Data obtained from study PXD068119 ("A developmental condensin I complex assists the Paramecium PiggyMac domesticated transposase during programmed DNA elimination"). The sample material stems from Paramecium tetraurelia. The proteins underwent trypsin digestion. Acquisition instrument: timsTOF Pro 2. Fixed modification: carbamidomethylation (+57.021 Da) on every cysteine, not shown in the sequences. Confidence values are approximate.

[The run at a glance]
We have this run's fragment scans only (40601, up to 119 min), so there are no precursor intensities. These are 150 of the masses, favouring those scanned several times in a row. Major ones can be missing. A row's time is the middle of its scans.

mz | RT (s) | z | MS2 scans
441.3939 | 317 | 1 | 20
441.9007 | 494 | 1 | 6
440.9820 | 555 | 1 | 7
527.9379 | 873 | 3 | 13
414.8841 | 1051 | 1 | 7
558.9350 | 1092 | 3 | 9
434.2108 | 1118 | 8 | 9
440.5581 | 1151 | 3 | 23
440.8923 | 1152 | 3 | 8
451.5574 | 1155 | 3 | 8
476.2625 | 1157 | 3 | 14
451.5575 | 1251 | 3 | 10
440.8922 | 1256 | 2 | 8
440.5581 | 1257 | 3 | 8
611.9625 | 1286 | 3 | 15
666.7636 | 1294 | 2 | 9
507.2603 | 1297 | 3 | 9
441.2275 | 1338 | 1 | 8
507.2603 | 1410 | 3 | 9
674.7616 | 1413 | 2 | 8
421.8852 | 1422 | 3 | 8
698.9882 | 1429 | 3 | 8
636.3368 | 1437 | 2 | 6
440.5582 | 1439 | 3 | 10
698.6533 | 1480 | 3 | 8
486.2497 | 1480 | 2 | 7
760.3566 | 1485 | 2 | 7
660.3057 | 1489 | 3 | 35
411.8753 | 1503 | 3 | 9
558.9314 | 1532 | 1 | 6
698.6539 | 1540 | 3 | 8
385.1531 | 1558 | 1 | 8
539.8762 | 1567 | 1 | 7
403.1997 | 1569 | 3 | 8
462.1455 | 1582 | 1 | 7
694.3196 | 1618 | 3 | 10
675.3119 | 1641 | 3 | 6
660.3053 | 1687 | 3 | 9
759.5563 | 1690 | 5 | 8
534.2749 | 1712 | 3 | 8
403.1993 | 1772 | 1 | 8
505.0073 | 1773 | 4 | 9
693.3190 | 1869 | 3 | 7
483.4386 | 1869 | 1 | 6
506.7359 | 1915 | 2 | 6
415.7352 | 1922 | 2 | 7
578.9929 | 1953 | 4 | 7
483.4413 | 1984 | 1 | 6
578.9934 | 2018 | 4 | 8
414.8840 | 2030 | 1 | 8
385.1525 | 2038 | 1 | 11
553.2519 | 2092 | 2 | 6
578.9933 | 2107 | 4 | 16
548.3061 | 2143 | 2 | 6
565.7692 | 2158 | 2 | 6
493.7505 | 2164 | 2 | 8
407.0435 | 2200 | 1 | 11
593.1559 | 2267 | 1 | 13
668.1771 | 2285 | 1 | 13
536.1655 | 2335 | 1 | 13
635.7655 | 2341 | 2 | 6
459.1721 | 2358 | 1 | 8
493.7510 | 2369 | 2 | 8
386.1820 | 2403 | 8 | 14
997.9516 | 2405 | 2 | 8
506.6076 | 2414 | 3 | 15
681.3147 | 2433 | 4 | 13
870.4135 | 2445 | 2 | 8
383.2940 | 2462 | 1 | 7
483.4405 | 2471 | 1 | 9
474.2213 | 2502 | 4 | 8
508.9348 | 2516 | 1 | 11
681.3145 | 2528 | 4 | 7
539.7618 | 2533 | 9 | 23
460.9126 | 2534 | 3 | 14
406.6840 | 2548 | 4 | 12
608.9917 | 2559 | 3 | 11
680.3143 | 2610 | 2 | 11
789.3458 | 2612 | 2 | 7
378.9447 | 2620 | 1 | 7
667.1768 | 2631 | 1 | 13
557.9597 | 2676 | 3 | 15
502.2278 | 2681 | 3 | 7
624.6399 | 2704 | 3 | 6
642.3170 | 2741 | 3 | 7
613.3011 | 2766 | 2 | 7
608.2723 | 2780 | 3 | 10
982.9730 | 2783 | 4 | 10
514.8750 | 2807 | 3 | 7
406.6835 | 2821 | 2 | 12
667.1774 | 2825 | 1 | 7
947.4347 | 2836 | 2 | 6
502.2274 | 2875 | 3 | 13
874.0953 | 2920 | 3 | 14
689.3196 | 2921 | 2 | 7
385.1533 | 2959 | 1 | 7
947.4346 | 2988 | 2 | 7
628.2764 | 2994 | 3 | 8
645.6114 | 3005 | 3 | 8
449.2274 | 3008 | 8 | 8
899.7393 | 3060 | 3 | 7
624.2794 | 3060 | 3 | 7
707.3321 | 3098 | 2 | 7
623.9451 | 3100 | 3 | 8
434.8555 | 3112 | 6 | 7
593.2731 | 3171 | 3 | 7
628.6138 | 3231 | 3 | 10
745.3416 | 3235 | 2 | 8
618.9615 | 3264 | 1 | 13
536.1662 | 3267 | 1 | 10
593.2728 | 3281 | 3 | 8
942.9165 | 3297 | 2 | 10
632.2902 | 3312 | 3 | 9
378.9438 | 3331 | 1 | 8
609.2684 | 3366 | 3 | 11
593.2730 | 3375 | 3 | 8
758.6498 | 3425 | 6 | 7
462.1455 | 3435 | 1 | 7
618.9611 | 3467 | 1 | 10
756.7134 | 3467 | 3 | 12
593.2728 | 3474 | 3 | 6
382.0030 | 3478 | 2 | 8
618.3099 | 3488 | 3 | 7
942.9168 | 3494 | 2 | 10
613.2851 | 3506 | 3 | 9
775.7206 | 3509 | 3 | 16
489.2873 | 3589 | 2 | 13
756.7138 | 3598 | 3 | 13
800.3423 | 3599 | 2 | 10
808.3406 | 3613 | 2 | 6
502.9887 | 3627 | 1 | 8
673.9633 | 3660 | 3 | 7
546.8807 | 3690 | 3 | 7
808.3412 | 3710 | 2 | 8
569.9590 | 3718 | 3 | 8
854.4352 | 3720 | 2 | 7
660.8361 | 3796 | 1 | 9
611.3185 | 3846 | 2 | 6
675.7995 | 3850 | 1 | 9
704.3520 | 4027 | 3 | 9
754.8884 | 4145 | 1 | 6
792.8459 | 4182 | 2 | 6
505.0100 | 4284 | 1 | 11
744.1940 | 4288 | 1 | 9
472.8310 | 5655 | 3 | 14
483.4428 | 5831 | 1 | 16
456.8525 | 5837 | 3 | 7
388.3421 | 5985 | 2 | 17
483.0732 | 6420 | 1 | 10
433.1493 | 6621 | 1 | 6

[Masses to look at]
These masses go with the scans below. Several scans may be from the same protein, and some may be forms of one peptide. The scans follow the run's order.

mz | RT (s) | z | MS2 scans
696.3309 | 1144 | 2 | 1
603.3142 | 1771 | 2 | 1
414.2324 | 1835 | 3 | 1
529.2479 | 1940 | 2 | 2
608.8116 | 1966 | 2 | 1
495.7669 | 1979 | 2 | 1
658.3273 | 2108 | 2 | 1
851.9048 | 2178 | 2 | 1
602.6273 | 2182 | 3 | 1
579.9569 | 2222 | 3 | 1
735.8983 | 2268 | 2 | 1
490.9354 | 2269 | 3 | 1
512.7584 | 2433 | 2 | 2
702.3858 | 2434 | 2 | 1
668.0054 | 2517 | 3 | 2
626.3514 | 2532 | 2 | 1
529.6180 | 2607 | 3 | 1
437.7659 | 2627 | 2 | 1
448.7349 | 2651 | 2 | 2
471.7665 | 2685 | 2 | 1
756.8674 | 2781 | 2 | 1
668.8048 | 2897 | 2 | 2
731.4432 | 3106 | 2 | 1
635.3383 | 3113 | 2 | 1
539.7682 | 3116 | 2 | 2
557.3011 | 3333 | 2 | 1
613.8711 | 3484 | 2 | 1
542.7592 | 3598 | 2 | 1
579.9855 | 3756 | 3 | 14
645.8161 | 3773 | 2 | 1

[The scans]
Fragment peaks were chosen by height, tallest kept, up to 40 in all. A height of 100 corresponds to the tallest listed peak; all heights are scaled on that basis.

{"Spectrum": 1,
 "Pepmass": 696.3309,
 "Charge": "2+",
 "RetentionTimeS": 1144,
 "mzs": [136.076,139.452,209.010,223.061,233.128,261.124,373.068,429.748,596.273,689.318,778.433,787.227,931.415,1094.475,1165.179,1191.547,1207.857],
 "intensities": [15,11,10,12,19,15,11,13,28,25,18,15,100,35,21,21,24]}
Labelled peaks: 136.076 (Imm-Y), 233.128 (internal-PY-CO), 261.124 (internal-PY), 596.273 (y10 2+), 689.318 (y6), 931.415 (y8), 1094.475 (y9), 1191.547 (y10)
First choice: ISPYNQGEQAER (highly likely)
From: Chromosome undetermined scaffold_112, whole genome shotgun sequence (GSPATT00029727001, A0BKM9)

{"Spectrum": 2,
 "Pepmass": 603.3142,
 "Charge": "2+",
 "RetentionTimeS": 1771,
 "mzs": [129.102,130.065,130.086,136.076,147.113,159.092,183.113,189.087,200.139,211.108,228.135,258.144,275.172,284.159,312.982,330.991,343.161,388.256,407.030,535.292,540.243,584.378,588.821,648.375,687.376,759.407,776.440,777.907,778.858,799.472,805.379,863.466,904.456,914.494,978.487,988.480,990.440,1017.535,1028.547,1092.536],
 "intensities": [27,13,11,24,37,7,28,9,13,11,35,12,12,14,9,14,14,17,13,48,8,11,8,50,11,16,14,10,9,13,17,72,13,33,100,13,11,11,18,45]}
Labelled peaks: 129.102 (y1-H2O), 130.086 (y1-NH3), 147.113 (y1), 200.139 (a2), 211.108 (b2-NH3), 228.135 (b2), 258.144 (y2-NH3), 275.172 (y2), 343.161 (b3), 388.256 (y3), 535.292 (y4), 540.243 (b5-H2O), 584.378 (y5-CH4SO), 648.375 (y5), 759.407 (y6-NH3), 776.440 (y6), 799.472 (y7-CH4SO), 863.466 (y7), 914.494 (y8-CH4SO), 978.487 (y8), 1092.536 (y9)
First choice: LNDSQIM(+15.99)IQK (almost certain)
From: Uncharacterized protein (GSPATT00036959001, A0CBK9)

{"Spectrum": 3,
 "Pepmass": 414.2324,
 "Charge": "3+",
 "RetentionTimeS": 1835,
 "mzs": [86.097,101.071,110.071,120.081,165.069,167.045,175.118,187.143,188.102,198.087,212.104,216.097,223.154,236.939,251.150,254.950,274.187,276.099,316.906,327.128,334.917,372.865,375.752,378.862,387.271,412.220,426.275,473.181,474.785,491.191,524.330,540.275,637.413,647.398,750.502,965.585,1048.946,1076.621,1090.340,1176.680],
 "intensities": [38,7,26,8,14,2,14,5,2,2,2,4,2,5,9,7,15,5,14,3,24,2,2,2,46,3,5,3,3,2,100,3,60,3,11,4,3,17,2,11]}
Labelled peaks: 86.097 (Imm-L/I), 101.071 (Imm-Q), 110.071 (Imm-H), 175.118 (y1), 188.102 (internal-NT-CO), 198.087 (internal-NT-H2O), 212.104 (b2-CH4SO), 216.097 (internal-NT), 223.154 (internal-IH-CO), 251.150 (internal-IH), 274.187 (y2), 276.099 (b2), 375.752 (y6 2+), 387.271 (y3), 426.275 (y7 2+), 473.181 (b4-H2O), 474.785 (y8-NH3 2+), 491.191 (b4), 524.330 (y4), 540.275 (b5-CH4SO), 637.413 (y5), 750.502 (y6), 965.585 (y8), 1076.621 (y9-NH3)
First choice: M(+15.99)QNTIIHIVR (almost certain)
From: BZIP domain-containing protein (GSPATT00032049001, A0BTF0)

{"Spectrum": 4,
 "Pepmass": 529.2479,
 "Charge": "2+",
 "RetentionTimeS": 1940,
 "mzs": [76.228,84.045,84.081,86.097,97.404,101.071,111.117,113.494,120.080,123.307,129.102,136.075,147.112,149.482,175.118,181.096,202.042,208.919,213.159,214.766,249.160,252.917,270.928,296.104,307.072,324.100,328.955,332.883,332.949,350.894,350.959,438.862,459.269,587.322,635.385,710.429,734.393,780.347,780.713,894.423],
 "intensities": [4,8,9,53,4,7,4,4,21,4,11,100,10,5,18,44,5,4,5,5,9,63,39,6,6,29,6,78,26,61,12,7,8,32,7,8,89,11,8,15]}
Labelled peaks: 84.045 (Imm-Q-NH3), 101.071 (Imm-Q), 120.080 (Imm-F), 136.075 (Imm-Y), 175.118 (y1), 296.104 (a2), 324.100 (b2), 459.269 (y4), 587.322 (y5), 734.393 (y6), 894.423 (y7)
First choice: YCFQNVAR (highly likely)
From: BZIP domain-containing protein (GSPATT00032049001, A0BTF0)

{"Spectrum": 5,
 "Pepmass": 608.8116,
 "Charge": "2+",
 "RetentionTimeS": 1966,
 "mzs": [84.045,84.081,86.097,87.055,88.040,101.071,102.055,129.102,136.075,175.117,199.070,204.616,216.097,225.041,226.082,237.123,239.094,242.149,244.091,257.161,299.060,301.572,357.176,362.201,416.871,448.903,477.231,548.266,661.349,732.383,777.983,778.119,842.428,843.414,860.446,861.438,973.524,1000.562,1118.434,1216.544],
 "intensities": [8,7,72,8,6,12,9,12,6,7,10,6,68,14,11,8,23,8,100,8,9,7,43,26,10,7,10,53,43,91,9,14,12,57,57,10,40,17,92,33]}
Labelled peaks: 84.045 (Imm-E-H2O), 84.081 (Imm-K-NH3), 86.097 (Imm-L/I), 87.055 (a1), 88.040 (Imm-D), 101.071 (Imm-Q), 102.055 (Imm-E), 129.102 (y1-H2O), 216.097 (a2), 226.082 (b2-H2O), 242.149 (internal-IQ), 244.091 (b2), 257.161 (y2-H2O), 357.176 (b3), 362.201 (y3), 477.231 (y4), 548.266 (y5), 661.349 (y6), 732.383 (y7), 842.428 (y8-H2O), 843.414 (y8-NH3), 860.446 (y8), 973.524 (y9)
First choice: NEIQAIADSQK (almost certain)
From: HSF-type DNA-binding domain-containing protein (GSPATT00013959001, A0D662)

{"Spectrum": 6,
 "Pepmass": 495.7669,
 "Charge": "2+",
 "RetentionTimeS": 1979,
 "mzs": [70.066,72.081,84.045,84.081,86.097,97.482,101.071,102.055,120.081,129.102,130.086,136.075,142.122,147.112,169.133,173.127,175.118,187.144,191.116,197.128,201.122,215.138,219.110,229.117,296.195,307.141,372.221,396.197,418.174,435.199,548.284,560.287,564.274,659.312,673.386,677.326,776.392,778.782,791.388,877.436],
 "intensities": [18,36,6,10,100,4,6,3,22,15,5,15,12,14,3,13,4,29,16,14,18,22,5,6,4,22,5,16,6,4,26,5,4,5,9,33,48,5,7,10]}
Labelled peaks: 72.081 (Imm-V), 84.045 (Imm-E-H2O), 84.081 (Imm-K-NH3), 86.097 (Imm-L/I), 101.071 (Imm-Q), 102.055 (Imm-E), 129.102 (y1-H2O), 130.086 (y1-NH3), 147.112 (y1), 173.127 (internal-TV-CO), 187.144 (a2), 197.128 (b2-H2O), 201.122 (internal-TV), 215.138 (b2), 229.117 (internal-VE), 296.195 (b3-H2O), 307.141 (y2), 418.174 (y3-NH3), 435.199 (y3), 548.284 (y4), 659.312 (y5-H2O), 677.326 (y5), 776.392 (y6), 877.436 (y7)
First choice: LTVELQCK (almost certain)
From: Uncharacterized protein (GSPATT00036959001, A0CBK9)

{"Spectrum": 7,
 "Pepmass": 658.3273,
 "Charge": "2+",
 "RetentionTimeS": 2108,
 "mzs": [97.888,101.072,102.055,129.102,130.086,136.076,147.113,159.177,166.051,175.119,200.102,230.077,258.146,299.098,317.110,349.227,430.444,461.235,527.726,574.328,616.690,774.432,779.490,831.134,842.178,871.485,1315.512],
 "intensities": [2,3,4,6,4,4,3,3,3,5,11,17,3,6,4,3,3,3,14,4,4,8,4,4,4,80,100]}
Labelled peaks: 101.072 (Imm-Q), 102.055 (Imm-E), 129.102 (y1-H2O), 130.086 (y1-NH3), 147.113 (y1), 230.077 (b2), 258.146 (y2-NH3), 299.098 (b3-H2O), 317.110 (b3), 461.235 (y4), 774.432 (y7), 871.485 (y8)
First choice: DNSQPSLLGEQK (almost certain)
From: HSF-type DNA-binding domain-containing protein (GSPATT00013959001, A0D662)

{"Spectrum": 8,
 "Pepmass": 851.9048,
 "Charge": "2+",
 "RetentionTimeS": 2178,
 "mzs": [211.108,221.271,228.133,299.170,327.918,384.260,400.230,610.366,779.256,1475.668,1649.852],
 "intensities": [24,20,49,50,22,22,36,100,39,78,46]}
Labelled peaks: 211.108 (b2-NH3), 228.133 (b2), 299.170 (b3), 400.230 (y4), 610.366 (y6), 1475.668 (y14)
First choice: VQAYSDEEGNPIGPAR (highly likely)
From: PPM-type phosphatase domain-containing protein (GSPATT00025297001, A0EB96)

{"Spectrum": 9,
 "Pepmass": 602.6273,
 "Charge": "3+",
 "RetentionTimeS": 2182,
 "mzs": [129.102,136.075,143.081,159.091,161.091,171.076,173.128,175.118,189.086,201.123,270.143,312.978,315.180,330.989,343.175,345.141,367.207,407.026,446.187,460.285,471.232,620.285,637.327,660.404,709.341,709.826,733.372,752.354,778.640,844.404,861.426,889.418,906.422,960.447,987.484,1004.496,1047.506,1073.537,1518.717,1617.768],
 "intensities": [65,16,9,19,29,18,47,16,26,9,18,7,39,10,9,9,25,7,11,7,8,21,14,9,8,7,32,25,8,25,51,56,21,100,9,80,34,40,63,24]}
Labelled peaks: 136.075 (Imm-Y), 161.091 (a2), 171.076 (b2-H2O), 173.128 (internal-VT-CO), 175.118 (y1), 189.086 (b2), 201.123 (internal-VT), 270.143 (b3-H2O), 345.141 (internal-SEQ), 446.187 (internal-TSEQ), 637.327 (y5), 709.341 (y12 2+), 752.354 (y6), 844.404 (y15-NH3 2+), 889.418 (y7), 960.447 (y8), 1073.537 (y9), 1518.717 (y13), 1617.768 (y14)
First choice: TSVTSEQIAHDDLYAR (almost certain)
From: Trichocyst matrix protein (GSPATT00009281001, A0CQ66)

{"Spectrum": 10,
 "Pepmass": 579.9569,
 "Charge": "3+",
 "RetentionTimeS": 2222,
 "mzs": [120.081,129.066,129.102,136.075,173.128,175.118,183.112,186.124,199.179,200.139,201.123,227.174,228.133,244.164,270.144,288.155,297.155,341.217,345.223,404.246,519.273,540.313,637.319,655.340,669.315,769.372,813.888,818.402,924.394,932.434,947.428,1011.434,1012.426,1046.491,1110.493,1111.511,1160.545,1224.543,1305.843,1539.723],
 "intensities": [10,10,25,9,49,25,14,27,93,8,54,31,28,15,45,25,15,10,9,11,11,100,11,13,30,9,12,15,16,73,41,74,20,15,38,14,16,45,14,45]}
Labelled peaks: 129.102 (y1-H2O), 173.128 (a2), 183.112 (b2-H2O), 201.123 (b2), 270.144 (b3-H2O), 288.155 (b3), 341.217 (internal-LLN), 404.246 (y3), 519.273 (y4), 637.319 (y11-CH4SO 2+), 669.315 (y11 2+), 769.372 (y13 2+), 924.394 (y7), 947.428 (y8-CH4SO), 1011.434 (y8), 1046.491 (y9-CH4SO), 1110.493 (y9), 1160.545 (y10-CH4SO), 1224.543 (y10)
First choice: ISSLLNVSM(+15.99)EEDKEK (almost certain)
From: BZIP domain-containing protein (GSPATT00032049001, A0BTF0)

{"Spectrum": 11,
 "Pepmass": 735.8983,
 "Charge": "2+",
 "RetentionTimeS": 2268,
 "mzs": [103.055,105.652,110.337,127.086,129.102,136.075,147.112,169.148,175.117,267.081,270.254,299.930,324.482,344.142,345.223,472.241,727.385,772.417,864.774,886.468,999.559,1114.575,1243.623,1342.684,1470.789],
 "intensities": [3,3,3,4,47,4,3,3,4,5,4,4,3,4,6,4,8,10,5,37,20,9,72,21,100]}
Labelled peaks: 175.117 (y1), 344.142 (internal-VED), 345.223 (y3), 472.241 (b4), 727.385 (precursor-NH3 2+), 772.417 (y7), 886.468 (y8), 999.559 (y9), 1114.575 (y10), 1243.623 (y11), 1342.684 (y12), 1470.789 (precursor)
First choice: KVEDLNGQIEGLR (almost certain)
From: BZIP domain-containing protein (GSPATT00032049001, A0BTF0)

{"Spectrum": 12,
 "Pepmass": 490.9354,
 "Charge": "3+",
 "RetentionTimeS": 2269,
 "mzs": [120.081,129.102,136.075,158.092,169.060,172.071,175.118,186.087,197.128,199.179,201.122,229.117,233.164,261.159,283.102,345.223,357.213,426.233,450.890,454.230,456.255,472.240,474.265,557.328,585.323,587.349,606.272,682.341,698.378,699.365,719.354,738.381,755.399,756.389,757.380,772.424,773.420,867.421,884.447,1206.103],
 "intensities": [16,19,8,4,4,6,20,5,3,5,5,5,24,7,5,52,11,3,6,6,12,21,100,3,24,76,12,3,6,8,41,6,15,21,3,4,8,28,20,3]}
The same neutral mass as scan 11, in a different charge state and at about the same time. Recurring here: scan 11's b4, y1, y3 and y7.
Labelled peaks: 158.092 (y1-NH3), 172.071 (internal-NG), 175.118 (y1), 186.087 (internal-GQ), 201.122 (internal-VE-CO), 229.117 (internal-VE), 345.223 (y3), 357.213 (b3), 454.230 (b4-H2O), 456.255 (y4-H2O), 472.240 (b4), 474.265 (y4), 557.328 (a5), 585.323 (b5), 587.349 (y5), 682.341 (b6-NH3), 698.378 (y6-NH3), 699.365 (b6), 738.381 (b7-H2O), 755.399 (y7-NH3), 756.389 (b7), 772.424 (y7), 867.421 (b8-NH3), 884.447 (b8)
First choice: KVEDLNGQIEGLR (almost certain)
From: BZIP domain-containing protein (GSPATT00032049001, A0BTF0)

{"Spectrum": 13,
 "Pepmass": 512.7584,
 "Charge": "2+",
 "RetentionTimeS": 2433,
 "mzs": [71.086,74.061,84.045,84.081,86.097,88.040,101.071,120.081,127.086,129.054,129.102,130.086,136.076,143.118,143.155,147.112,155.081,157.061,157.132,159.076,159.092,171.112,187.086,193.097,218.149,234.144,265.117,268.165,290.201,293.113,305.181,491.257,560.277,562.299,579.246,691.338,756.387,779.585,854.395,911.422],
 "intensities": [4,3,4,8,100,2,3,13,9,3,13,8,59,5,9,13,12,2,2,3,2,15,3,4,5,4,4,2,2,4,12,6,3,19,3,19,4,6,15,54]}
Labelled peaks: 84.045 (Imm-E-H2O), 84.081 (Imm-K-NH3), 86.097 (Imm-L/I), 129.102 (y1-H2O), 130.086 (y1-NH3), 136.076 (Imm-Y), 143.118 (a2), 147.112 (y1), 159.076 (internal-SA), 159.092 (Imm-W), 171.112 (b2), 218.149 (y2), 265.117 (internal-YE-CO), 293.113 (internal-YE), 305.181 (y3), 491.257 (y4), 562.299 (y5), 691.338 (y6), 854.395 (y7), 911.422 (y8)
First choice: LGYEAWSAK (almost certain)
From: Uncharacterized protein (GSPATT00038981001, A0CTY1)

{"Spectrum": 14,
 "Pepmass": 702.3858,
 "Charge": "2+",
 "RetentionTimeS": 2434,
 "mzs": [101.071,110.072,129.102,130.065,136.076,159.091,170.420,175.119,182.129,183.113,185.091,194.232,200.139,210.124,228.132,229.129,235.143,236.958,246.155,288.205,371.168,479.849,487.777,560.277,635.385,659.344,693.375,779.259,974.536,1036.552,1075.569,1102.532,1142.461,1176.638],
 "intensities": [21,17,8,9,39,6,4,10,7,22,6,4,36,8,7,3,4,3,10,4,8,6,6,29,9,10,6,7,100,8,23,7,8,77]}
Labelled peaks: 101.071 (a1), 136.076 (Imm-Y), 175.119 (y1), 200.139 (a2), 210.124 (b2-H2O), 228.132 (b2), 487.777 (y8 2+), 635.385 (y5), 693.375 (precursor-H2O 2+), 974.536 (y8), 1075.569 (y9), 1176.638 (y10)
First choice: QVTTPNQAIIYR (highly likely)
From: MaoC-like domain-containing protein (GSPATT00003144001, A0DYQ9)

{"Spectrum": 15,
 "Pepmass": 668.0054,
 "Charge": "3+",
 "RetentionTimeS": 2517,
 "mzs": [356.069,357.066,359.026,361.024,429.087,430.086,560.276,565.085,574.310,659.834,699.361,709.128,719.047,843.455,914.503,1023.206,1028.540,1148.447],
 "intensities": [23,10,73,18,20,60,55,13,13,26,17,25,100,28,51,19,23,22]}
Labelled peaks: 699.361 (b6), 843.455 (y7), 914.503 (y8), 1028.540 (y9)
First choice: QISELQM(+15.99)QNANLNNQLK (highly likely)
From: Uncharacterized protein (GSPATT00002875001, A0DR07)

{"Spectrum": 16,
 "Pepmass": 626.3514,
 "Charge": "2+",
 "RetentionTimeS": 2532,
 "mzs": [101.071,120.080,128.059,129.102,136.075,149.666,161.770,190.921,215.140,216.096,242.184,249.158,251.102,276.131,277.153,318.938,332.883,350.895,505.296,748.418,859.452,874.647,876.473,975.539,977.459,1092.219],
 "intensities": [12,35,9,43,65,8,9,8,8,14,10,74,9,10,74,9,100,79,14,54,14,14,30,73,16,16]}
Labelled peaks: 101.071 (Imm-Q), 129.102 (y1-H2O), 136.075 (Imm-Y), 216.096 (internal-QS), 249.158 (a2), 277.153 (b2), 505.296 (y5), 748.418 (y8), 859.452 (y9-NH3), 876.473 (y9), 975.539 (y10)
First choice: YLVQSGVSSLAK (highly likely)
From: PPM-type phosphatase domain-containing protein (GSPATT00025297001, A0EB96)

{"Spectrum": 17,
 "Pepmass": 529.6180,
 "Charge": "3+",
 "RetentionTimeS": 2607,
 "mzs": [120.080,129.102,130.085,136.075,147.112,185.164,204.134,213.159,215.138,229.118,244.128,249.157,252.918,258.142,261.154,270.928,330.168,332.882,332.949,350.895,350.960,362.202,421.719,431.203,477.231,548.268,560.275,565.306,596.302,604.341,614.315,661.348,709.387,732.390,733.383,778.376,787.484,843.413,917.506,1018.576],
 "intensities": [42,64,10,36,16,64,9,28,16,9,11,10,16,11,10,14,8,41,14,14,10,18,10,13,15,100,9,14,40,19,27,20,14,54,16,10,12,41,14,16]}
Against scan 5, the neutral mass is about 370.22 Da heavier. Shared peaks include that scan's y3, y4, y5, y6 and y7. Shifted by that mass: that scan's b2 to 614.315 (b5 here).
Labelled peaks: 129.102 (y1-H2O), 130.085 (y1-NH3), 147.112 (y1), 215.138 (a2), 258.142 (y2-NH3), 362.202 (y3), 421.719 (y8-H2O 2+), 477.231 (y4), 548.268 (y5), 596.302 (b5-H2O), 614.315 (b5), 661.348 (y6), 709.387 (b6-H2O), 732.390 (y7)
First choice: ELKNEIQAIADSQK (almost certain)
From: HSF-type DNA-binding domain-containing protein (GSPATT00013959001, A0D662)

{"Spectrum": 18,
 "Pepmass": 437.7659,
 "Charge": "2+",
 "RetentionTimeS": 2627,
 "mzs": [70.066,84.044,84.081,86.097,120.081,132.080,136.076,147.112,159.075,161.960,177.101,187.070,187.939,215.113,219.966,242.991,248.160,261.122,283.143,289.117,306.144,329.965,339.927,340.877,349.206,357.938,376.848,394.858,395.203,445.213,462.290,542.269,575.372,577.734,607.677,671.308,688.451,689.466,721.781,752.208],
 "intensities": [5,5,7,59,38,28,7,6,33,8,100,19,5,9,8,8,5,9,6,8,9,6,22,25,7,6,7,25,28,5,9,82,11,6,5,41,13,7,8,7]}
Labelled peaks: 84.081 (Imm-K-NH3), 86.097 (Imm-L/I), 147.112 (y1), 159.075 (a2), 187.070 (b2), 248.160 (y2), 349.206 (y3), 462.290 (y4), 575.372 (y5), 688.451 (y6)
First choice: DALLLTTK (almost certain)
From: Proteasome alpha-type subunits domain-containing protein (GSPATT00029760001, A0BKR2)

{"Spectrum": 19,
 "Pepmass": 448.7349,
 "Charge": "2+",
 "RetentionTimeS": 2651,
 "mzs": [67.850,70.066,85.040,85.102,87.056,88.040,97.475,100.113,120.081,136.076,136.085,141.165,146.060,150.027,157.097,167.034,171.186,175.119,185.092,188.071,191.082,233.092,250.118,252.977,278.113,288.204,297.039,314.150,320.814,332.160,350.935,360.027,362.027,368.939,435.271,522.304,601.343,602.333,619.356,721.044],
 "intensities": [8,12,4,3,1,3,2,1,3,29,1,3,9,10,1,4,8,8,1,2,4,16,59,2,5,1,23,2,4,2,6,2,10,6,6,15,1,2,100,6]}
Labelled peaks: 70.066 (Imm-P), 87.056 (a1), 120.081 (Imm-F), 136.076 (Imm-Y), 157.097 (internal-PS-CO), 175.119 (y1), 185.092 (internal-PS), 250.118 (a2), 278.113 (b2), 288.204 (y2), 314.150 (internal-PSF-H2O), 332.160 (internal-PSF), 435.271 (y3), 522.304 (y4), 601.343 (y5-H2O), 602.333 (y5-NH3), 619.356 (y5)
First choice: NYPSFLR (almost certain)
From: HSF-type DNA-binding domain-containing protein (GSPATT00013959001, A0D662)

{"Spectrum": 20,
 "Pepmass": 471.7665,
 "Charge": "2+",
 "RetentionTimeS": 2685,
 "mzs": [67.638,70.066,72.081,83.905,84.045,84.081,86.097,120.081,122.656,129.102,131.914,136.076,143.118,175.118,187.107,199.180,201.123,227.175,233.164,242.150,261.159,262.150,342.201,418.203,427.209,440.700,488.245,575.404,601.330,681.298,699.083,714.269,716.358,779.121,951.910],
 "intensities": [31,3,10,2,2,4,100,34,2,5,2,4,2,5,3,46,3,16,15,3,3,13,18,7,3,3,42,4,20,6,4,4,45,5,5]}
Labelled peaks: 70.066 (Imm-P), 84.045 (Imm-E-H2O), 86.097 (Imm-L/I), 175.118 (y1), 199.180 (a2), 227.175 (b2), 262.150 (y2), 342.201 (b3), 488.245 (y4), 601.330 (y5), 716.358 (y6)
First choice: LLDLPESR (almost certain)
From: Tr-type G domain-containing protein (GSPATT00024524001, A0E926)

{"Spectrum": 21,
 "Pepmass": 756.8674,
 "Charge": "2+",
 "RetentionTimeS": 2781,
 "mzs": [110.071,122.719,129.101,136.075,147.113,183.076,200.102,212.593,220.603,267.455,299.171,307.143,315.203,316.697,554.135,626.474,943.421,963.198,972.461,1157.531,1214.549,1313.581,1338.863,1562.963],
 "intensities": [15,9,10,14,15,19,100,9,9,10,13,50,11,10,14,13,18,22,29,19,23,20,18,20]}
Labelled peaks: 129.101 (y1-H2O), 136.075 (Imm-Y), 147.113 (y1), 183.076 (b2-NH3), 200.102 (b2), 299.171 (b3), 307.143 (y2), 972.461 (y7)
First choice: AQVNQFQNYICK (highly likely)
From: Uncharacterized protein (GSPATT00036959001, A0CBK9)

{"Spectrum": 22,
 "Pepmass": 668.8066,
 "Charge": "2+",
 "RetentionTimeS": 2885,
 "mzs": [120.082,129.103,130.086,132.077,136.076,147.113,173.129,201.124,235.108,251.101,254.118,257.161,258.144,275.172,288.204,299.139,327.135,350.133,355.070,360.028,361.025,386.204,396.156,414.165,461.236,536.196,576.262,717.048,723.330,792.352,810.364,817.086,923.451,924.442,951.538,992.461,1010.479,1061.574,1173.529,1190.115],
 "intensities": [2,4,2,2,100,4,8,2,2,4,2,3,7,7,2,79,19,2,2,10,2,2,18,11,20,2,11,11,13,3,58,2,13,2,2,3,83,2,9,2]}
Labelled peaks: 120.082 (Imm-F), 129.103 (y1-H2O), 130.086 (y1-NH3), 136.076 (Imm-Y), 147.113 (y1), 173.129 (internal-SI-CO), 201.124 (internal-SI), 235.108 (internal-SF), 251.101 (internal-YS), 257.161 (y2-H2O), 258.144 (y2-NH3), 275.172 (y2), 299.139 (a2), 327.135 (b2), 350.133 (internal-SFD), 386.204 (y3-H2O), 396.156 (b3-H2O), 414.165 (b3), 461.236 (y4), 576.262 (y5), 723.330 (y6), 792.352 (y7-H2O), 810.364 (y7), 923.451 (y8), 992.461 (y9-H2O), 1010.479 (y9)
First choice: YYSISFDGEQK (almost certain)
From: Profilin (GSPATT00028852001, A0BH00)

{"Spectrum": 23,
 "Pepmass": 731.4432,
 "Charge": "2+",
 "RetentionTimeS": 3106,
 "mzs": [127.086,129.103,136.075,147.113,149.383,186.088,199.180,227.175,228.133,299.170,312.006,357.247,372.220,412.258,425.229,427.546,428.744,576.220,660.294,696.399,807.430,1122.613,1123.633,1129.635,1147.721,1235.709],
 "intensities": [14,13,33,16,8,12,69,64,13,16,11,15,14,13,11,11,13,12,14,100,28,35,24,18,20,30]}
Labelled peaks: 129.103 (y1-H2O), 147.113 (y1), 186.088 (internal-GQ), 199.180 (a2), 227.175 (b2), 299.170 (internal-IGQ), 357.247 (y3), 696.399 (y6), 807.430 (y7-NH3), 1122.613 (y10), 1235.709 (y11)
First choice: IIIGQIQPNQPIK (highly likely)
From: Peroxin-7 (GSPATT00005900001, A0BZT1)

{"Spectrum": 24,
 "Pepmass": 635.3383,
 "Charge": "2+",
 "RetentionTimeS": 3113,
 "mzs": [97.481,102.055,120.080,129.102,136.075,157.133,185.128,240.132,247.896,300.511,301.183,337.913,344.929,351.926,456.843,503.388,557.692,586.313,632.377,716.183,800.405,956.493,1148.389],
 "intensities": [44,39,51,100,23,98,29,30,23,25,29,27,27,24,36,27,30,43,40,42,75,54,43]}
Labelled peaks: 102.055 (Imm-E), 129.102 (y1-H2O), 157.133 (a2), 185.128 (b2), 301.183 (y3), 586.313 (y6), 800.405 (y8), 956.493 (y10)
First choice: ALEGVDVGDIGPK (highly likely)
From: Acyl-coenzyme A oxidase (GSPATT00034456001, A0C2G1)

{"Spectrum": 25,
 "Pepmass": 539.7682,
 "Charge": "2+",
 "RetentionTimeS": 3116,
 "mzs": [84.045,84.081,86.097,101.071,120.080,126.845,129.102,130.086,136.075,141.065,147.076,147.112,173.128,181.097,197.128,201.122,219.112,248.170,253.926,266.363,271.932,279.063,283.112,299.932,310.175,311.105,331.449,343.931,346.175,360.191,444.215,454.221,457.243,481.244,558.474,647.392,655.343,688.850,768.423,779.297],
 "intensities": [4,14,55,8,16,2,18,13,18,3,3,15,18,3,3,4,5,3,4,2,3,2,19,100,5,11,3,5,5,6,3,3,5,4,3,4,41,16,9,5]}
Labelled peaks: 84.081 (Imm-K-NH3), 86.097 (Imm-L/I), 120.080 (Imm-F), 129.102 (y1-H2O), 130.086 (y1-NH3), 136.075 (Imm-Y), 147.112 (y1), 283.112 (a2), 310.175 (y2), 311.105 (b2), 346.175 (internal-PTF), 360.191 (b3-CH4SO), 457.243 (y3), 655.343 (y5), 768.423 (y6)
First choice: M(+15.99)YLPTFYK (highly likely)
From: Uncharacterized protein (GSPATT00038981001, A0CTY1)

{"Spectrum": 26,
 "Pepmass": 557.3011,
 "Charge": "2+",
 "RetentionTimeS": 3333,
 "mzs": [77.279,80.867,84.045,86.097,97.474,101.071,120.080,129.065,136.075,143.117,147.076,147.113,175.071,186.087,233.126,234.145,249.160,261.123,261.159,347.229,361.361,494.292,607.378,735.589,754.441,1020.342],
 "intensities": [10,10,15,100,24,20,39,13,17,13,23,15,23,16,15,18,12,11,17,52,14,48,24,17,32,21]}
Labelled peaks: 84.045 (Imm-Q-NH3), 86.097 (Imm-L/I), 101.071 (Imm-Q), 120.080 (Imm-F), 147.076 (a2), 147.113 (y1), 175.071 (b2), 186.087 (internal-GQ), 234.145 (y2), 261.159 (internal-FI), 347.229 (y3), 494.292 (y4), 607.378 (y5), 754.441 (y6)
First choice: SSGQFIFLSK (almost certain)
From: DNA/RNA-binding protein Alba-like domain-containing protein (GSPATT00016975001, A0DHS1)

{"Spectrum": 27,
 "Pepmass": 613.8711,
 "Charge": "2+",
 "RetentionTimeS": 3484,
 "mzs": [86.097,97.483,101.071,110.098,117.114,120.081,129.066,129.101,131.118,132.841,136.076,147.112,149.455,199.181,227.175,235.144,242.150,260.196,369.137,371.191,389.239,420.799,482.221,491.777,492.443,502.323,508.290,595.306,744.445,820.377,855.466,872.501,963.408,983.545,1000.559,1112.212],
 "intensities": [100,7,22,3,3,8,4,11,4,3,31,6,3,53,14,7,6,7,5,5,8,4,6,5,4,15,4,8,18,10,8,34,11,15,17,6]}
Labelled peaks: 86.097 (Imm-L/I), 101.071 (Imm-Q), 129.101 (y1-H2O), 147.112 (y1), 199.181 (a2), 227.175 (b2), 242.150 (internal-LQ), 260.196 (y2), 371.191 (internal-QEI), 389.239 (y3), 491.777 (y8-H2O 2+), 502.323 (y4), 595.306 (b5-NH3), 744.445 (y6), 855.466 (y7-NH3), 872.501 (y7), 983.545 (y8-NH3), 1000.559 (y8)
First choice: LLQQEIIELK (almost certain)
From: Uncharacterized protein (GSPATT00036959001, A0CBK9)

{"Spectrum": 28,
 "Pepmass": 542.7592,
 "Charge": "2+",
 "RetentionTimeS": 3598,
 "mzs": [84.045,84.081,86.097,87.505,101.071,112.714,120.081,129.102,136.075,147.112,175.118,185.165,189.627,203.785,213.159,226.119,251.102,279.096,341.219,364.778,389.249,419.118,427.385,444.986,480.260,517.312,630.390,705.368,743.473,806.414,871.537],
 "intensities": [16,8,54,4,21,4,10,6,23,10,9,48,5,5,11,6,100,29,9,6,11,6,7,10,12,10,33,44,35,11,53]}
Labelled peaks: 84.045 (Imm-Q-NH3), 84.081 (Imm-K-NH3), 101.071 (Imm-Q), 120.081 (Imm-F), 129.102 (y1-H2O), 136.075 (Imm-Y), 147.112 (y1), 251.102 (a2), 279.096 (b2), 480.260 (y3), 705.368 (y5), 806.414 (y6)
First choice: DYTPQWFK (highly likely)
From: Uncharacterized protein (GSPATT00023537001, A0E4Z4)

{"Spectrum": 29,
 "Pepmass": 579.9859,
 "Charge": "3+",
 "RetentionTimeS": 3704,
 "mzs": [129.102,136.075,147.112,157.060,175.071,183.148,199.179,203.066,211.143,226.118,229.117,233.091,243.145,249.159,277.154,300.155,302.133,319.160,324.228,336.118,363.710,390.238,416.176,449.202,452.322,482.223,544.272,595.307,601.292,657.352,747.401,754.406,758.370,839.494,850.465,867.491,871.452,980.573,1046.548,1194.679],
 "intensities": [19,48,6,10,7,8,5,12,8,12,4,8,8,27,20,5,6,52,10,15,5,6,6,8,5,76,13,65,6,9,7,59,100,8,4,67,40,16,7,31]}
Labelled peaks: -
First choice: unknown

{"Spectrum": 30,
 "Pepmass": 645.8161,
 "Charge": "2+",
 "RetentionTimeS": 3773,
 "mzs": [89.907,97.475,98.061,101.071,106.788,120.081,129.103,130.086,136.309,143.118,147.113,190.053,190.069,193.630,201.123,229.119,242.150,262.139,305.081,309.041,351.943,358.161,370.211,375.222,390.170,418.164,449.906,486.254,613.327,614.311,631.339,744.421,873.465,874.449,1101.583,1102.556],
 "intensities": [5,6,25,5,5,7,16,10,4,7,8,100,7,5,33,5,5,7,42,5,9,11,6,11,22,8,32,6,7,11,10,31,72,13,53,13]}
Labelled peaks: 101.071 (Imm-Q), 129.103 (y1-H2O), 130.086 (y1-NH3), 147.113 (y1), 190.053 (b1), 201.123 (internal-DI-CO), 229.119 (internal-DI), 242.150 (internal-LQ), 262.139 (y2), 305.081 (b2), 358.161 (internal-DIE), 370.211 (internal-LQQ), 375.222 (y3), 390.170 (a3), 418.164 (b3), 486.254 (y4-NH3), 613.327 (y5-H2O), 614.311 (y5-NH3), 631.339 (y5), 744.421 (y6), 873.465 (y7), 1101.583 (y9)
First choice: (+42.01)-M(+15.99)DIELQQLDK (almost certain)
From: Chromosome undetermined scaffold_112, whole genome shotgun sequence (GSPATT00029727001, A0BKM9)

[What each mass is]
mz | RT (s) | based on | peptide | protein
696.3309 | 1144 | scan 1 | ISPYNQGEQAER | Chromosome undetermined scaffold_112, whole genome shotgun sequence (A0BKM9)
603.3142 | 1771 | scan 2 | LNDSQIM(+15.99)IQK | Uncharacterized protein (A0CBK9)
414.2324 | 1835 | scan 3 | M(+15.99)QNTIIHIVR | BZIP domain-containing protein (A0BTF0)
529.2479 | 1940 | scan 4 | YCFQNVAR | BZIP domain-containing protein (A0BTF0)
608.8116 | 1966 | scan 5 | NEIQAIADSQK | HSF-type DNA-binding domain-containing protein (A0D662)
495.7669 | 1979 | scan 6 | LTVELQCK | Uncharacterized protein (A0CBK9)
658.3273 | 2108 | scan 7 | DNSQPSLLGEQK | HSF-type DNA-binding domain-containing protein (A0D662)
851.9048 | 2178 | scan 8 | VQAYSDEEGNPIGPAR | PPM-type phosphatase domain-containing protein (A0EB96)
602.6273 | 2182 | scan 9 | TSVTSEQIAHDDLYAR | Trichocyst matrix protein (A0CQ66)
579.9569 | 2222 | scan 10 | ISSLLNVSM(+15.99)EEDKEK | BZIP domain-containing protein (A0BTF0)
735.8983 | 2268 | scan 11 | KVEDLNGQIEGLR | BZIP domain-containing protein (A0BTF0)
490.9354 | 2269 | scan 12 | KVEDLNGQIEGLR | BZIP domain-containing protein (A0BTF0)
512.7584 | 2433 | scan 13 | LGYEAWSAK | Uncharacterized protein (A0CTY1)
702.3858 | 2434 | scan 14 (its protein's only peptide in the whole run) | QVTTPNQAIIYR | MaoC-like domain-containing protein (A0DYQ9) (rests on one peptide)
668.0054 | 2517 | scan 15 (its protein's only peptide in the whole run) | QISELQM(+15.99)QNANLNNQLK | Uncharacterized protein (A0DR07) (rests on one peptide)
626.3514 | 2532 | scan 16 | YLVQSGVSSLAK | PPM-type phosphatase domain-containing protein (A0EB96)
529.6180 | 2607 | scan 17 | ELKNEIQAIADSQK | HSF-type DNA-binding domain-containing protein (A0D662)
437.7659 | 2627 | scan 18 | DALLLTTK | Proteasome alpha-type subunits domain-containing protein (A0BKR2)
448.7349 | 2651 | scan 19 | NYPSFLR | HSF-type DNA-binding domain-containing protein (A0D662)
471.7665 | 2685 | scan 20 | LLDLPESR | Tr-type G domain-containing protein (A0E926)
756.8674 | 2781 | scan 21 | AQVNQFQNYICK | Uncharacterized protein (A0CBK9)
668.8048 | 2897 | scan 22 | YYSISFDGEQK | Profilin (A0BH00)
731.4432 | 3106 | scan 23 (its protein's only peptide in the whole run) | IIIGQIQPNQPIK | Peroxin-7 (A0BZT1) (rests on one peptide)
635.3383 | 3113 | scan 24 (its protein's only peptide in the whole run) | ALEGVDVGDIGPK | Acyl-coenzyme A oxidase (A0C2G1) (rests on one peptide)
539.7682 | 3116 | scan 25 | M(+15.99)YLPTFYK | Uncharacterized protein (A0CTY1)
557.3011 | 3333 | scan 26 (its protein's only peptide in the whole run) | SSGQFIFLSK | DNA/RNA-binding protein Alba-like domain-containing protein (A0DHS1) (rests on one peptide)
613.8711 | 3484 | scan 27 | LLQQEIIELK | Uncharacterized protein (A0CBK9)
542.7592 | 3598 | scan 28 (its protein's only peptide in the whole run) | DYTPQWFK | Uncharacterized protein (A0E4Z4) (rests on one peptide)
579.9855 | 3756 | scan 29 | not assigned | -
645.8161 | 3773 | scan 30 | (+42.01)-M(+15.99)DIELQQLDK | Chromosome undetermined scaffold_112, whole genome shotgun sequence (A0BKM9)

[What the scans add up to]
- Scans 1 and 30: 2 peptides of Chromosome undetermined scaffold_112, whole genome shotgun sequence (GSPATT00029727001, A0BKM9). These scans cover residues 1-10 and 227-238 of its 293 residues.
- Scans 2, 6, 21 and 27: 4 peptides of Uncharacterized protein (GSPATT00036959001, A0CBK9). These scans cover residues 37-48, 177-194 and 229-238 of its 244 residues.
- Scans 3, 4, 10, 11 and 12: 4 peptides of BZIP domain-containing protein (GSPATT00032049001, A0BTF0). These scans cover residues 93-107, 157-169, 241-248 and 295-304 of its 437 residues.
- Scans 5, 7, 17 and 19: 4 peptides of HSF-type DNA-binding domain-containing protein (GSPATT00013959001, A0D662). These scans cover residues 74-80, 145-158 and 222-233 of its 318 residues.
- Scans 8 and 16: 2 peptides of PPM-type phosphatase domain-containing protein (GSPATT00025297001, A0EB96). These scans cover residues 33-44 and 368-383 of its 489 residues.
- Scans 13 and 25: 2 peptides of Uncharacterized protein (GSPATT00038981001, A0CTY1). These scans cover residues 21-37 of its 82 residues.